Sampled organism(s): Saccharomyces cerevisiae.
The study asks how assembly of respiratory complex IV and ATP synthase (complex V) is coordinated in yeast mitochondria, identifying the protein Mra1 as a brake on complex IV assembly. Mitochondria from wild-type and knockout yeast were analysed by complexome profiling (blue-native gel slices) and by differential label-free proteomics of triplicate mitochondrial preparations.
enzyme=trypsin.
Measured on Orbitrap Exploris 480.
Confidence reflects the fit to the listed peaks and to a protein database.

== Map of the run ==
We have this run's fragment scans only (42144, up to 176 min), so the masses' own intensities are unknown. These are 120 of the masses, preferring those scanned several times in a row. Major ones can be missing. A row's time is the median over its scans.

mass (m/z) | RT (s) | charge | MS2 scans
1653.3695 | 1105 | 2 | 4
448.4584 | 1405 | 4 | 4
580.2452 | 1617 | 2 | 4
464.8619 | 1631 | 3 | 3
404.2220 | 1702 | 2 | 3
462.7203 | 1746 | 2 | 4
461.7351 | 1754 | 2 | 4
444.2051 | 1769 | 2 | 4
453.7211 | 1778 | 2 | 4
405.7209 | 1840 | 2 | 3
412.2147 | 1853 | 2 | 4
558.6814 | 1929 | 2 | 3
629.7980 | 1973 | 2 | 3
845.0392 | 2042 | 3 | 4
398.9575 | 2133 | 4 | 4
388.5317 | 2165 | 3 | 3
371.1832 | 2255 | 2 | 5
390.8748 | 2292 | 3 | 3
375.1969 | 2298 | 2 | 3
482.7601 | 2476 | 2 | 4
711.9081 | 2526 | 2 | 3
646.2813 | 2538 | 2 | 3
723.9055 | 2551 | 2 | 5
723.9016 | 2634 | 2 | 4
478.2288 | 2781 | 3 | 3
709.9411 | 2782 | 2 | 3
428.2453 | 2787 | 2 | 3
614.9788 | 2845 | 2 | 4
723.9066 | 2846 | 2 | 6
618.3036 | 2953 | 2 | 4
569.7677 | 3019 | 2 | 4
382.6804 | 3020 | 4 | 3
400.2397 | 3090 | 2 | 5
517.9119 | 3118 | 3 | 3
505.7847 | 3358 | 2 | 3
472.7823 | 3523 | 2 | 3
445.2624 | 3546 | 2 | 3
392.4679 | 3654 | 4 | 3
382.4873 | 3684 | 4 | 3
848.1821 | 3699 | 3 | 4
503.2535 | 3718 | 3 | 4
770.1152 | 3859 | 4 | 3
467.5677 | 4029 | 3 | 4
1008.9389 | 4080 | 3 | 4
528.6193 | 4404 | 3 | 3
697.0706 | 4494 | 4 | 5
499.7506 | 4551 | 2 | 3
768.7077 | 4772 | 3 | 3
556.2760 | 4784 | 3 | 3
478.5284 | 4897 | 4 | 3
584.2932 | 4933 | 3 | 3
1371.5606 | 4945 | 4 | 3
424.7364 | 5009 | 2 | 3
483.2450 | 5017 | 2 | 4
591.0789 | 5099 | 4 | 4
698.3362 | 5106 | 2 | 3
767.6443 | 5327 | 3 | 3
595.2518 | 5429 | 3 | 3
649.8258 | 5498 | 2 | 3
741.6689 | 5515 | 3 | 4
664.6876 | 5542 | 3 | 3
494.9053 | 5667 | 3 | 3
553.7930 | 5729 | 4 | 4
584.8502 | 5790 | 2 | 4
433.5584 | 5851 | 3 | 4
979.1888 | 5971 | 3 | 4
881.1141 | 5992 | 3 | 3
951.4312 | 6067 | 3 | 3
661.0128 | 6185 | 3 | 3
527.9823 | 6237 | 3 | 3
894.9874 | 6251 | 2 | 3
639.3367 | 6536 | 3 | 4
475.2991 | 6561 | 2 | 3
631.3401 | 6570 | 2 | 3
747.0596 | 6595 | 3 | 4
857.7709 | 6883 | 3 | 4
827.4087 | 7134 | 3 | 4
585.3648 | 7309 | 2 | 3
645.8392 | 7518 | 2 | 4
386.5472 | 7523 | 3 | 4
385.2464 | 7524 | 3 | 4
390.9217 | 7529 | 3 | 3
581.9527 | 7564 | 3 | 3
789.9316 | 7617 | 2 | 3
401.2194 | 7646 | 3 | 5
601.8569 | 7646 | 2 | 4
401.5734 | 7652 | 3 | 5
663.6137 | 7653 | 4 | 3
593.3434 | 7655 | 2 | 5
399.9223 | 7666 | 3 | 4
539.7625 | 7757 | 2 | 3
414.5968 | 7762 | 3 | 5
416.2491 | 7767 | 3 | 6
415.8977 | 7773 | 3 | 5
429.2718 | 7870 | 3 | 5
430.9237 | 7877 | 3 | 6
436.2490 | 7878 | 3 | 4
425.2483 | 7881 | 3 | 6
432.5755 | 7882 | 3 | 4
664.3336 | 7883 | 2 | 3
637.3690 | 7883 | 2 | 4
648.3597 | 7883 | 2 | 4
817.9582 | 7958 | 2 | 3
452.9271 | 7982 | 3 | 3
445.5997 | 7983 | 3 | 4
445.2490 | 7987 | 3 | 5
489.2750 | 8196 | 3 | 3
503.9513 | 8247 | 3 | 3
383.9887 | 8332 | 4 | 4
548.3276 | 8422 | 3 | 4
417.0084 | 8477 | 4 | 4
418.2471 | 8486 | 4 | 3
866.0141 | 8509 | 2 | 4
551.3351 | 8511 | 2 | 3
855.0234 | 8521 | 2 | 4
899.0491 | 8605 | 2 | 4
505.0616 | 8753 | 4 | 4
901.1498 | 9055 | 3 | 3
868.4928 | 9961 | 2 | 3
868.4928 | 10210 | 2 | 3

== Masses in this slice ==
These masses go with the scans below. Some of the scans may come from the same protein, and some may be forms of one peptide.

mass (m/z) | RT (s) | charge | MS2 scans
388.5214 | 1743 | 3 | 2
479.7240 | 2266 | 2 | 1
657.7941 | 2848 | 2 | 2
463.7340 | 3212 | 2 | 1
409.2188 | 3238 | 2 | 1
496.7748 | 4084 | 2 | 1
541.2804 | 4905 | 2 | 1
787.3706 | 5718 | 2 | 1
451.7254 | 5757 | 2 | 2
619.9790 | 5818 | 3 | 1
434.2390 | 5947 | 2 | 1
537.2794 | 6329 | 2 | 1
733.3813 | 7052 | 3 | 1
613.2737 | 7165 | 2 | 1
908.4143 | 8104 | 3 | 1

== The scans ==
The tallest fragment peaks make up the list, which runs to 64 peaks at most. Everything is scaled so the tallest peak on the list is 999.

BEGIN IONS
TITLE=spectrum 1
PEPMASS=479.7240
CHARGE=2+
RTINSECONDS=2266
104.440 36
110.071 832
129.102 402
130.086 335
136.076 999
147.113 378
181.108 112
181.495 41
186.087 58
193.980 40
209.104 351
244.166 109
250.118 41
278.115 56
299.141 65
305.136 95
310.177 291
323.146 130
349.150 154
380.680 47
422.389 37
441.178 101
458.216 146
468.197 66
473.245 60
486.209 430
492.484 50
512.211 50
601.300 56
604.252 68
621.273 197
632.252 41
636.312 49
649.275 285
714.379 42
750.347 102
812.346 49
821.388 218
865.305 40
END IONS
Proposed peptide: HANYYYK
Est. probability: 0.99
From: Mitochondrial aspartate-glutamate transporter AGC1 (AGC1, Q12482)
Fragment annotation:
147.11  y1 +K
310.18  y2 +Y
473.25  y3 +Y
636.31  y4 +Y
750.35  y5 +N
821.39  y6 +A
209.10  b2 +HA
323.15  b3 +N
486.21  b4 +Y
649.28  b5 +Y
812.35  b6 +Y
129.10  y1-H2O
130.09  y1-NH3
305.14  b3-H2O
468.20  b4-H2O
632.25  b5-NH3
181.11  a2
458.22  a4
186.09  internal AN
250.12  internal NY-CO
278.12  internal NY
349.15  internal ANY
441.18  internal NYY
110.07  Imm-H
136.08  Imm-Y

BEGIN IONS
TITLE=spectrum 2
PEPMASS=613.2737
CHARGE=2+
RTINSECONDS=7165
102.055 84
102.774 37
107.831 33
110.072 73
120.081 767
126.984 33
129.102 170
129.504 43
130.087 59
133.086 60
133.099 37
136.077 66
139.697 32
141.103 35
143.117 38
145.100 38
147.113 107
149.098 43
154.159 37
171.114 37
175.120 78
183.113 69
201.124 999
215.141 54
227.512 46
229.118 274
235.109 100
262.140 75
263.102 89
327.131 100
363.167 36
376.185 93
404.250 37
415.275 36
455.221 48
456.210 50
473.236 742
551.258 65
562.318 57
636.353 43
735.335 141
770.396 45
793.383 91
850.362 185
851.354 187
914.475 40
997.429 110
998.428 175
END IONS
Proposed peptide: DLFDFDPNDK
Est. probability: 0.99
From: Mitochondrial aspartate-glutamate transporter AGC1 (AGC1, Q12482)
Fragment annotation:
147.11  y1 +K
262.14  y2 +D
473.24  y4 +PN
735.34  y6 +FD
997.43  y8 +FD
229.12  b2 +DL
376.19  b3 +F
850.36  b7
129.10  y1-H2O
130.09  y1-NH3
455.22  y4-H2O
456.21  y4-NH3
201.12  a2
235.11  internal FD-CO
263.10  internal FD
327.13  internal DPN
120.08  Imm-F

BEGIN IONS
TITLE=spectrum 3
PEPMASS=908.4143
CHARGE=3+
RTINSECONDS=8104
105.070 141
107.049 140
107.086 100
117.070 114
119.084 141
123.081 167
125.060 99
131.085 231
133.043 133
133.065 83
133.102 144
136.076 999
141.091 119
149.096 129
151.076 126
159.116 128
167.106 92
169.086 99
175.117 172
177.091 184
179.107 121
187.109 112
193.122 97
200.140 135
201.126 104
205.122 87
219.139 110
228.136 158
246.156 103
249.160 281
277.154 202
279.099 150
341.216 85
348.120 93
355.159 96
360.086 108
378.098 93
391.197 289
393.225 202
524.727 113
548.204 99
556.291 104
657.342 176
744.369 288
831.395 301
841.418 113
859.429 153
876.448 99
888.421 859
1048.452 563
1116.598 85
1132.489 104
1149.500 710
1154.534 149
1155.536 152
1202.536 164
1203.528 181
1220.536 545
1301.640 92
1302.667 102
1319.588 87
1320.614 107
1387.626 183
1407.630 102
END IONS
Proposed peptide: YLNLGESVYDYSVATC(cam)GSSTYFAR
Est. probability: 0.99
From: Mitofissin (ATG44, Q2V2P4)
Fragment annotation:
175.12  y1 +R
246.16  y2 +A
393.23  y3 +F
556.29  y4 +Y
657.34  y5 +T
744.37  y6 +S
831.40  y7 +S
888.42  y8 +G
1048.45  y9 +C(cam)
524.73  y9^2
1149.50  y10 +T
1220.54  y11 +A
1319.59  y12 +V
277.15  b2 +YL
391.20  b3 +N
876.45  b8
1154.53  b10 +YD
1202.54  y11-H2O
859.43  b8-NH3
249.16  a2
187.11  internal SV
200.14  internal LN-CO
228.14  internal LN
279.10  internal YD
341.22  internal LNL
133.04  Imm-C(cam)
136.08  Imm-Y
1155.54  b10+i

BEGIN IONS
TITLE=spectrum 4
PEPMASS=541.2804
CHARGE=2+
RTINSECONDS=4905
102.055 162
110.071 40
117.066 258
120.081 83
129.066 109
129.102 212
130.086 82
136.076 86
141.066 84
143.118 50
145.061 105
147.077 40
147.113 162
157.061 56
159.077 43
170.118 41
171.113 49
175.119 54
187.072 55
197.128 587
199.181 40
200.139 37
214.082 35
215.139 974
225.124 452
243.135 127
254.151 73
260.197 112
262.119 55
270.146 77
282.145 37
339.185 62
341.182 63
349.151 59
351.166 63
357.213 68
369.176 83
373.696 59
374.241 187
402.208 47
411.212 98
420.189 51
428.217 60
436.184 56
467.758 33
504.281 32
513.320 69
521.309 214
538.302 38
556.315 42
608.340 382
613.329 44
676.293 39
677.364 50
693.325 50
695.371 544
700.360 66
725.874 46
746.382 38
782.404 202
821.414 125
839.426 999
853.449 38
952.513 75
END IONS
Proposed peptide: ELGSSSFNLK
Est. probability: 0.99
From: Mitochondrial aspartate-glutamate transporter AGC1 (AGC1, Q12482)
Fragment annotation:
147.11  y1 +K
260.20  y2 +L
374.24  y3 +N
521.31  y4 +F
608.34  y5 +S
695.37  y6 +S
782.40  y7 +S
839.43  y8 +G
952.51  y9 +L
243.14  b2 +EL
129.10  y1-H2O
130.09  y1-NH3
357.21  y3-NH3
504.28  y4-NH3
677.36  y6-H2O
339.19  y6-H2O^2
821.41  y8-H2O
411.21  y8-H2O^2
467.76  y9-H2O^2
225.12  b2-H2O
282.15  b3-H2O
369.18  b4-H2O
102.06  a1
215.14  a2
117.07  internal GS-CO
143.12  internal LG-CO
145.06  internal GS
171.11  internal LG
262.12  internal FN
349.15  internal SFN
436.18  internal SSFN
120.08  Imm-F

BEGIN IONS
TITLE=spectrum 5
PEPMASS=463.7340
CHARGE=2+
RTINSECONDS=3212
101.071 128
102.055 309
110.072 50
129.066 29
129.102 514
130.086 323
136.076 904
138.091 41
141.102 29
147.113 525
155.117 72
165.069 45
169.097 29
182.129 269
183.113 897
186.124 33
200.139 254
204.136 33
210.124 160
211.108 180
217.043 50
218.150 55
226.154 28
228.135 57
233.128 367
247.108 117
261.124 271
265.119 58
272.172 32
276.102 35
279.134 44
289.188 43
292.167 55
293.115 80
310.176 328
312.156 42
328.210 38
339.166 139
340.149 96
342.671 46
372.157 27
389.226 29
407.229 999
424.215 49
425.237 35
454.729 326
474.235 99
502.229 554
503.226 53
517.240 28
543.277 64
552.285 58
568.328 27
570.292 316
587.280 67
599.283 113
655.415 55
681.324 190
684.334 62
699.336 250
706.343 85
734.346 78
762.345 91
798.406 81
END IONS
Proposed peptide: QVEYPYK
Est. probability: 0.99
From: Mitochondrial genome maintenance protein MGM101 (MGM101, P32787)
Fragment annotation:
147.11  y1 +K
310.18  y2 +Y
407.23  y3 +P
570.29  y4 +Y
699.34  y5 +E
798.41  y6 +V
228.14  b2 +QV
129.10  y1-H2O
130.09  y1-NH3
292.17  y2-H2O
552.29  y4-H2O
681.32  y5-H2O
210.12  b2-H2O
211.11  b2-NH3
339.17  b3-H2O
340.15  b3-NH3
502.23  b4-H2O
599.28  b5-H2O
762.35  b6-H2O
101.07  a1
200.14  a2
454.73  parent-H2O^2
233.13  internal YP-CO
261.12  internal YP
265.12  internal EY-CO
293.12  internal EY
102.06  Imm-E
136.08  Imm-Y

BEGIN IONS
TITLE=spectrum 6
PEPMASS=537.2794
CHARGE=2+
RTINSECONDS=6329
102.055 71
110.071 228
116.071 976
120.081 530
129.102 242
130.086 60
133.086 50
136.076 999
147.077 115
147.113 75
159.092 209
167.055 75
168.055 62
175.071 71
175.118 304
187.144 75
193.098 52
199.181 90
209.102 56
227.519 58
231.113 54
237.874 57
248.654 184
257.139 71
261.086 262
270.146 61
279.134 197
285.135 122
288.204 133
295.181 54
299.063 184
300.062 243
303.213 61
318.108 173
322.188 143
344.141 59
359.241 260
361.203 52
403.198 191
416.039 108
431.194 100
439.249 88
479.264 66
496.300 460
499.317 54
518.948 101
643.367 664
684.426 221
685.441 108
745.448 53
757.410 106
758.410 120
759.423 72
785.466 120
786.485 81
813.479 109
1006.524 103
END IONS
Proposed peptide: YN(-nh3)GIFHAIR
Est. probability: 0.70
From: Mitochondrial aspartate-glutamate transporter AGC1 (AGC1, Q12482), if the peptide is right
Fragment annotation:
175.12  y1 +R
288.20  y2 +I
359.24  y3 +A
496.30  y4 +H
248.65  y4^2
643.37  y5 +F
322.19  y5^2
813.48  y7 +GI
261.09  b2 +YN(-nh3)
318.11  b3 +G
431.19  b4 +I
403.20  a4
209.10  internal HA
257.14  internal FH-CO
285.14  internal FH
110.07  Imm-H
120.08  Imm-F
136.08  Imm-Y

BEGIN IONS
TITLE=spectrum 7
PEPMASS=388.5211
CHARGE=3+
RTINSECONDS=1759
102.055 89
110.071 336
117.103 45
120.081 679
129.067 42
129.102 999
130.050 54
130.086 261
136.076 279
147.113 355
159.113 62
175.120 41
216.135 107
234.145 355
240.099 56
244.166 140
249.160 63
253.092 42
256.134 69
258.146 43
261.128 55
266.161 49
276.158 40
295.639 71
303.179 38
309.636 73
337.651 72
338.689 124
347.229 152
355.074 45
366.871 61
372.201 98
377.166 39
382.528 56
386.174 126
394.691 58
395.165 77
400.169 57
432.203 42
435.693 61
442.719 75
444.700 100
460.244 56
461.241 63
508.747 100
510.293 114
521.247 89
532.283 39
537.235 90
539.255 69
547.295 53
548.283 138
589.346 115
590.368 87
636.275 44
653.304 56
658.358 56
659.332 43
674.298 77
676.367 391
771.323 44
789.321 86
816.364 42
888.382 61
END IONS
Proposed peptide: FKVDHC(cam)TEK
Est. probability: 0.99
From: Mitochondrial genome maintenance protein MGM101 (MGM101, P32787)
Fragment annotation:
147.11  y1 +K
276.16  y2 +E
537.24  y4 +C(cam)T
674.30  y5 +H
337.65  y5^2
789.32  y6 +D
395.17  y6^2
888.38  y7 +V
508.75  y8^2 +K
129.10  y1-H2O
130.09  y1-NH3
258.15  y2-H2O
102.06  Imm-E
110.07  Imm-H
120.08  Imm-F
Another precursor seems to contribute: HKDGTNYLSK, 3+, precursor 388.20. Ions: y2 234.15, b2 266.16, y3 347.23, y4 510.29, b5 539.26, b6 653.30, b7 816.36

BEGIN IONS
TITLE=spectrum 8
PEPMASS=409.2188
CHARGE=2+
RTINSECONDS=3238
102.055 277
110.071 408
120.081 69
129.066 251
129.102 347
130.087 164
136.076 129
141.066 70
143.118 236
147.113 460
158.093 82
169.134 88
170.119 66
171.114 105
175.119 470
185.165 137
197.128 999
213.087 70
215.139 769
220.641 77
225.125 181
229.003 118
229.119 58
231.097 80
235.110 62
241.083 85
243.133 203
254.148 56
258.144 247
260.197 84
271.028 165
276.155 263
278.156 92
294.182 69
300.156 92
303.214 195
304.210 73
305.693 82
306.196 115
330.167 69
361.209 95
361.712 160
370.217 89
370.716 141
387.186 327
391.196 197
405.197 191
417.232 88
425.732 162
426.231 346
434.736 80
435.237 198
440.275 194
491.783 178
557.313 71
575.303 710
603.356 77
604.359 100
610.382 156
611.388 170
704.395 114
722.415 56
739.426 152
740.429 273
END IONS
Proposed peptide: ELGLEEK
Est. probability: 0.95
From: Small ribosomal subunit protein mS35 (RSM24, Q03976)
Fragment annotation:
147.11  y1 +K
276.16  y2 +E
405.20  y3 +E
575.30  y5 +GL
243.13  b2 +EL
300.16  b3 +G
129.10  y1-H2O
130.09  y1-NH3
258.14  y2-H2O
387.19  y3-H2O
225.13  b2-H2O
102.06  a1
215.14  a2

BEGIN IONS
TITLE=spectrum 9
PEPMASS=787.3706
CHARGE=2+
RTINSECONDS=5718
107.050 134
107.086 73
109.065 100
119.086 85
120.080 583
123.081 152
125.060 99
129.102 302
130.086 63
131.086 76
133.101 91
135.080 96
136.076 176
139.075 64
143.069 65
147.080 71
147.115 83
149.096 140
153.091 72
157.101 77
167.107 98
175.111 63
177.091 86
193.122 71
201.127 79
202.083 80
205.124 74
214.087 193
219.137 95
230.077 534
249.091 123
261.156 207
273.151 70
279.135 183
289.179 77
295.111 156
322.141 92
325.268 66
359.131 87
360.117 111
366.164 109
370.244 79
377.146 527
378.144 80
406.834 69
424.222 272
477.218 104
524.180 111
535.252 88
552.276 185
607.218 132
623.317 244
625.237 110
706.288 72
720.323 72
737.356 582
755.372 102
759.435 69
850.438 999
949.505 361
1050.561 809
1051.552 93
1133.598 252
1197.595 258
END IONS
Proposed peptide: NDFM(ox)TVLNAQYNK
Est. probability: 0.99
From: Mitochondrial aspartate-glutamate transporter AGC1 (AGC1, Q12482)
Fragment annotation:
147.12  y1 +K
261.16  y2 +N
424.22  y3 +Y
552.28  y4 +Q
623.32  y5 +A
737.36  y6 +N
850.44  y7 +L
949.51  y8 +V
1050.56  y9 +T
1197.60  y10 +M(ox)
230.08  b2 +ND
377.15  b3 +F
524.18  b4 +M(ox)
625.24  b5 +T
129.10  y1-H2O
130.09  y1-NH3
535.25  y4-NH3
720.32  y6-NH3
1133.60  y10-CH4SO
359.13  b3-H2O
360.12  b3-NH3
607.22  b5-H2O
706.29  b6-H2O
202.08  a2
755.37  parent-CH4SO^2
249.09  internal M(ox)T
295.11  internal FM(ox)
120.08  Imm-F
136.08  Imm-Y

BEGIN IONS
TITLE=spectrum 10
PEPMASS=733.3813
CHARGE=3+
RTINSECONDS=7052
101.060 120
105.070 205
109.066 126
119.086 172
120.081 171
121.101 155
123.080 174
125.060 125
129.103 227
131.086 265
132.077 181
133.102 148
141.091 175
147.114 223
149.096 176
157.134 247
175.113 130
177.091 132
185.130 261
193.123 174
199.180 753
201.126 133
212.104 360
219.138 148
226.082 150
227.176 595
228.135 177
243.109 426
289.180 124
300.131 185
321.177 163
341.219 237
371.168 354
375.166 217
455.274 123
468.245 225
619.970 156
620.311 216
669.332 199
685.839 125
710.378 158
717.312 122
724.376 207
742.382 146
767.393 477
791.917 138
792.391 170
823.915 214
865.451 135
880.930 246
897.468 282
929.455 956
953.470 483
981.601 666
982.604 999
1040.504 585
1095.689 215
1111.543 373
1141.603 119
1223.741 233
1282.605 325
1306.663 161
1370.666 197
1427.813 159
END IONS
Proposed peptide: ILNPNYLNDLVHQM(ox)ELQK
Est. probability: 0.99
From: Mitochondrial aspartate-glutamate transporter AGC1 (AGC1, Q12482)
Fragment annotation:
147.11  y1 +K
792.39  y6
929.46  y7 +H
1141.60  y9 +LV
1370.67  y11 +ND
685.84  y11^2
742.38  y12^2 +L
823.92  y13^2 +Y
880.93  y14^2 +N
227.18  b2 +IL
341.22  b3 +N
129.10  y1-H2O
865.45  y7-CH4SO
620.31  y10-NH3^2
791.92  y13-CH4SO^2
1040.50  b9-NH3
953.47  b16-H2O^2
199.18  a2
375.17  internal PNY

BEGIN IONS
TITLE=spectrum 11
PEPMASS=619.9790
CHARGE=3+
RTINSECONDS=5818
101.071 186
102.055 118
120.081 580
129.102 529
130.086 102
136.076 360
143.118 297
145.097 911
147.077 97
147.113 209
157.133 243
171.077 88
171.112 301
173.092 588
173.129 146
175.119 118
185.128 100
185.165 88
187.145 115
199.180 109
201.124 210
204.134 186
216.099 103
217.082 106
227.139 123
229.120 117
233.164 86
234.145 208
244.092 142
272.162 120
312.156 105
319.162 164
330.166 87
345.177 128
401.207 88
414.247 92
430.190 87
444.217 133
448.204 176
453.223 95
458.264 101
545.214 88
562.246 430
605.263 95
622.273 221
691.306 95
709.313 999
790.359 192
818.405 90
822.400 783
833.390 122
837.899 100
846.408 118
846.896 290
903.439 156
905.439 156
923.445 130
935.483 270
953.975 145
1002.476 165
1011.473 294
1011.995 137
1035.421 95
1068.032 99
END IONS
Proposed peptide: TDKIYNTSIIFNEDGK
Est. probability: 0.99
From: Omega-amidase NIT3 (NIT3, P49954)
Fragment annotation:
147.11  y1 +K
204.13  y2 +G
319.16  y3 +D
448.20  y4 +E
562.25  y5 +N
709.31  y6 +F
822.40  y7 +I
935.48  y8 +I
217.08  b2 +TD
345.18  b3 +K
173.09  b3^2
458.26  b4 +I
923.45  b8
129.10  y1-H2O
130.09  y1-NH3
430.19  y4-H2O
691.31  y6-H2O
818.41  b7-H2O
905.44  b8-H2O
453.22  b8-H2O^2
173.13  internal SI-CO
201.12  internal SI
216.10  internal NT
244.09  internal NE
102.06  Imm-E
120.08  Imm-F
136.08  Imm-Y

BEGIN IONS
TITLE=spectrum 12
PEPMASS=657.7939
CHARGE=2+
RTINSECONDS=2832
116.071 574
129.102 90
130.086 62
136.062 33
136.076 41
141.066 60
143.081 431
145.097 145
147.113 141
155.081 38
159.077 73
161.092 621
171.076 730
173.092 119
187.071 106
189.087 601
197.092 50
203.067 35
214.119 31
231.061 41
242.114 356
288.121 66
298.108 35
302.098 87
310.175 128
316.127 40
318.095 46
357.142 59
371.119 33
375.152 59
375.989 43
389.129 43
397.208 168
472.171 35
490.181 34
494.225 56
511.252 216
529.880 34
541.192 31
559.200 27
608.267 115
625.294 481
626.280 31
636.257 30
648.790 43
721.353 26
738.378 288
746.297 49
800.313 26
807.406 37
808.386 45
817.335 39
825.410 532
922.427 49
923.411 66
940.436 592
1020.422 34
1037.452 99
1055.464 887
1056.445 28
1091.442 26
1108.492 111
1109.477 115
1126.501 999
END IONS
Proposed peptide: STADDSLNNSYK
Est. probability: 0.99
From: Mitochondrial genome maintenance protein MGM101 (MGM101, P32787)
Fragment annotation:
147.11  y1 +K
310.18  y2 +Y
397.21  y3 +S
511.25  y4 +N
625.29  y5 +N
738.38  y6 +L
825.41  y7 +S
940.44  y8 +D
1055.46  y9 +D
1126.50  y10 +A
189.09  b2 +ST
375.15  b4 +AD
490.18  b5 +D
129.10  y1-H2O
130.09  y1-NH3
494.23  y4-NH3
608.27  y5-NH3
721.35  y6-NH3
807.41  y7-H2O
808.39  y7-NH3
922.43  y8-H2O
923.41  y8-NH3
1037.45  y9-H2O
1108.49  y10-H2O
1109.48  y10-NH3
171.08  b2-H2O
242.11  b3-H2O
357.14  b4-H2O
472.17  b5-H2O
559.20  b6-H2O
161.09  a2
648.79  parent-H2O^2
145.10  internal TA-CO
155.08  internal TA-H2O
159.08  internal AD-CO
173.09  internal TA
187.07  internal AD
203.07  internal DS
231.06  internal DD
288.12  internal TAD
302.10  internal ADD
316.13  internal NNS
318.10  internal DDS
389.13  internal ADDS
136.08  Imm-Y

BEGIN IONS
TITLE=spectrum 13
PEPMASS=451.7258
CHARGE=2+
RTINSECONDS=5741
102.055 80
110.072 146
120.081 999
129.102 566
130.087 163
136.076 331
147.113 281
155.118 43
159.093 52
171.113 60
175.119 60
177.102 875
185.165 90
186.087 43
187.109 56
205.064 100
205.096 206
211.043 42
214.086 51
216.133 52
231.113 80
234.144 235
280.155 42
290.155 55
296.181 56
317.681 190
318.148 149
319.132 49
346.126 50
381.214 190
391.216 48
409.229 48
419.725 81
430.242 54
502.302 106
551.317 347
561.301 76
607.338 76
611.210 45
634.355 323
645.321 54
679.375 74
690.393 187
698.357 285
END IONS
Proposed peptide: unknown

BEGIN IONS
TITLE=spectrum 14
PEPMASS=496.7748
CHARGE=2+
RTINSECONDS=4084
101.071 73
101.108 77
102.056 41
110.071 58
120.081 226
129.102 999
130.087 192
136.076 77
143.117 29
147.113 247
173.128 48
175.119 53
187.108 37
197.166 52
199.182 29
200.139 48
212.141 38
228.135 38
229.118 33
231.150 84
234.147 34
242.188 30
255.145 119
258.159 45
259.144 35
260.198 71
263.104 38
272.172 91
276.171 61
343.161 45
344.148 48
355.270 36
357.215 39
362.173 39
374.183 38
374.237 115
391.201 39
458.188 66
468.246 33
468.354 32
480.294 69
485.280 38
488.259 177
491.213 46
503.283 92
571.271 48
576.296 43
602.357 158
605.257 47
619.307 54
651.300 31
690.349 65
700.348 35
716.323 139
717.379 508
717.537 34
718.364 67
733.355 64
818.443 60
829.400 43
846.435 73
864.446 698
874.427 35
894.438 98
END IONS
Proposed peptide: KFDVENLK
Est. probability: 0.99
From: Mitochondrial aspartate-glutamate transporter AGC1 (AGC1, Q12482)
Fragment annotation:
147.11  y1 +K
260.20  y2 +L
374.24  y3 +N
503.28  y4 +E
602.36  y5 +V
717.38  y6 +D
864.45  y7 +F
276.17  b2 +KF
391.20  b3 +D
619.31  b5 +VE
733.36  b6 +N
846.44  b7 +L
129.10  y1-H2O
130.09  y1-NH3
242.19  y2-H2O
357.22  y3-NH3
485.28  y4-H2O
700.35  y6-NH3
258.16  b2-H2O
259.14  b2-NH3
716.32  b6-NH3
829.40  b7-NH3
101.11  a1
818.44  a7
488.26  parent-NH3^2
200.14  internal NL-CO
228.14  internal NL
229.12  internal VE
263.10  internal FD
343.16  internal VEN
344.15  internal DVE
362.17  internal FDV
458.19  internal DVEN
491.21  internal FDVE
102.06  Imm-E
120.08  Imm-F

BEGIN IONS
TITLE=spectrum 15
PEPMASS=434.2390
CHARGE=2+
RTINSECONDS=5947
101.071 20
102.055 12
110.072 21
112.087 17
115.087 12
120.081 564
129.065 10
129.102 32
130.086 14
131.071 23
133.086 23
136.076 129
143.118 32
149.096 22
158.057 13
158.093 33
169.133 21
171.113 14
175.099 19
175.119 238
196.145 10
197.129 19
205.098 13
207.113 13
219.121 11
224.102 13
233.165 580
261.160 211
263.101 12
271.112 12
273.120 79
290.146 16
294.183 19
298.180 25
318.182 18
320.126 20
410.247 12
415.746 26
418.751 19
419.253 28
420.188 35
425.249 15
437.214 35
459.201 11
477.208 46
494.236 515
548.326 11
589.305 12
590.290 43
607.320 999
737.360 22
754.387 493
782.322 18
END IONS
Proposed peptide: IFIGFDR
Est. probability: 0.99
From: Mitochondrial aspartate-glutamate transporter AGC1 (AGC1, Q12482)
Fragment annotation:
175.12  y1 +R
290.15  y2 +D
437.21  y3 +F
494.24  y4 +G
607.32  y5 +I
754.39  y6 +F
261.16  b2 +IF
158.09  y1-NH3
273.12  y2-NH3
420.19  y3-NH3
477.21  y4-NH3
589.31  y5-H2O
590.29  y5-NH3
737.36  y6-NH3
233.17  a2
143.12  internal IG-CO
171.11  internal IG
205.10  internal GF
263.10  internal FD
318.18  internal FIG
320.13  internal GFD
112.09  Imm-R-NH3
120.08  Imm-F

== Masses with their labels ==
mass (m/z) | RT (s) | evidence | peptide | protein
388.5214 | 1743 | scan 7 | FKVDHC(cam)TEK | MGM101
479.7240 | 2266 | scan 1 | HANYYYK | AGC1
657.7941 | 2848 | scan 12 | STADDSLNNSYK | MGM101
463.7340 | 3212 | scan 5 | QVEYPYK | MGM101
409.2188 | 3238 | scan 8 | ELGLEEK | RSM24
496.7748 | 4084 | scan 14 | KFDVENLK | AGC1
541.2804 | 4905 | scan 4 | ELGSSSFNLK | AGC1
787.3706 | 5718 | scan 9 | NDFM(ox)TVLNAQYNK | AGC1
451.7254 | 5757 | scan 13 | unknown | -
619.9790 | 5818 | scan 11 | TDKIYNTSIIFNEDGK | NIT3
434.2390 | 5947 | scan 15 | IFIGFDR | AGC1
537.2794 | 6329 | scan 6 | YN(-nh3)GIFHAIR (uncertain) | AGC1, if the peptide is right
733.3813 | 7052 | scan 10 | ILNPNYLNDLVHQM(ox)ELQK | AGC1
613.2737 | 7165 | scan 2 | DLFDFDPNDK | AGC1
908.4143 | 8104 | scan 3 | YLNLGESVYDYSVATC(cam)GSSTYFAR | ATG44

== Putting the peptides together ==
- Scans 1, 2, 4, 9, 10, 14 and 15: 7 peptides of Mitochondrial aspartate-glutamate transporter AGC1 (AGC1, Q12482). These scans cover residues 144-151, 157-166, 256-262, 359-371, 495-512, 710-719 and 861-867 of its 902 residues. Scan 6 may belong here too.
- Scans 5, 7 and 12: 3 peptides of Mitochondrial genome maintenance protein MGM101 (MGM101, P32787). These scans cover residues 82-93, 235-243 and 263-269 of its 269 residues.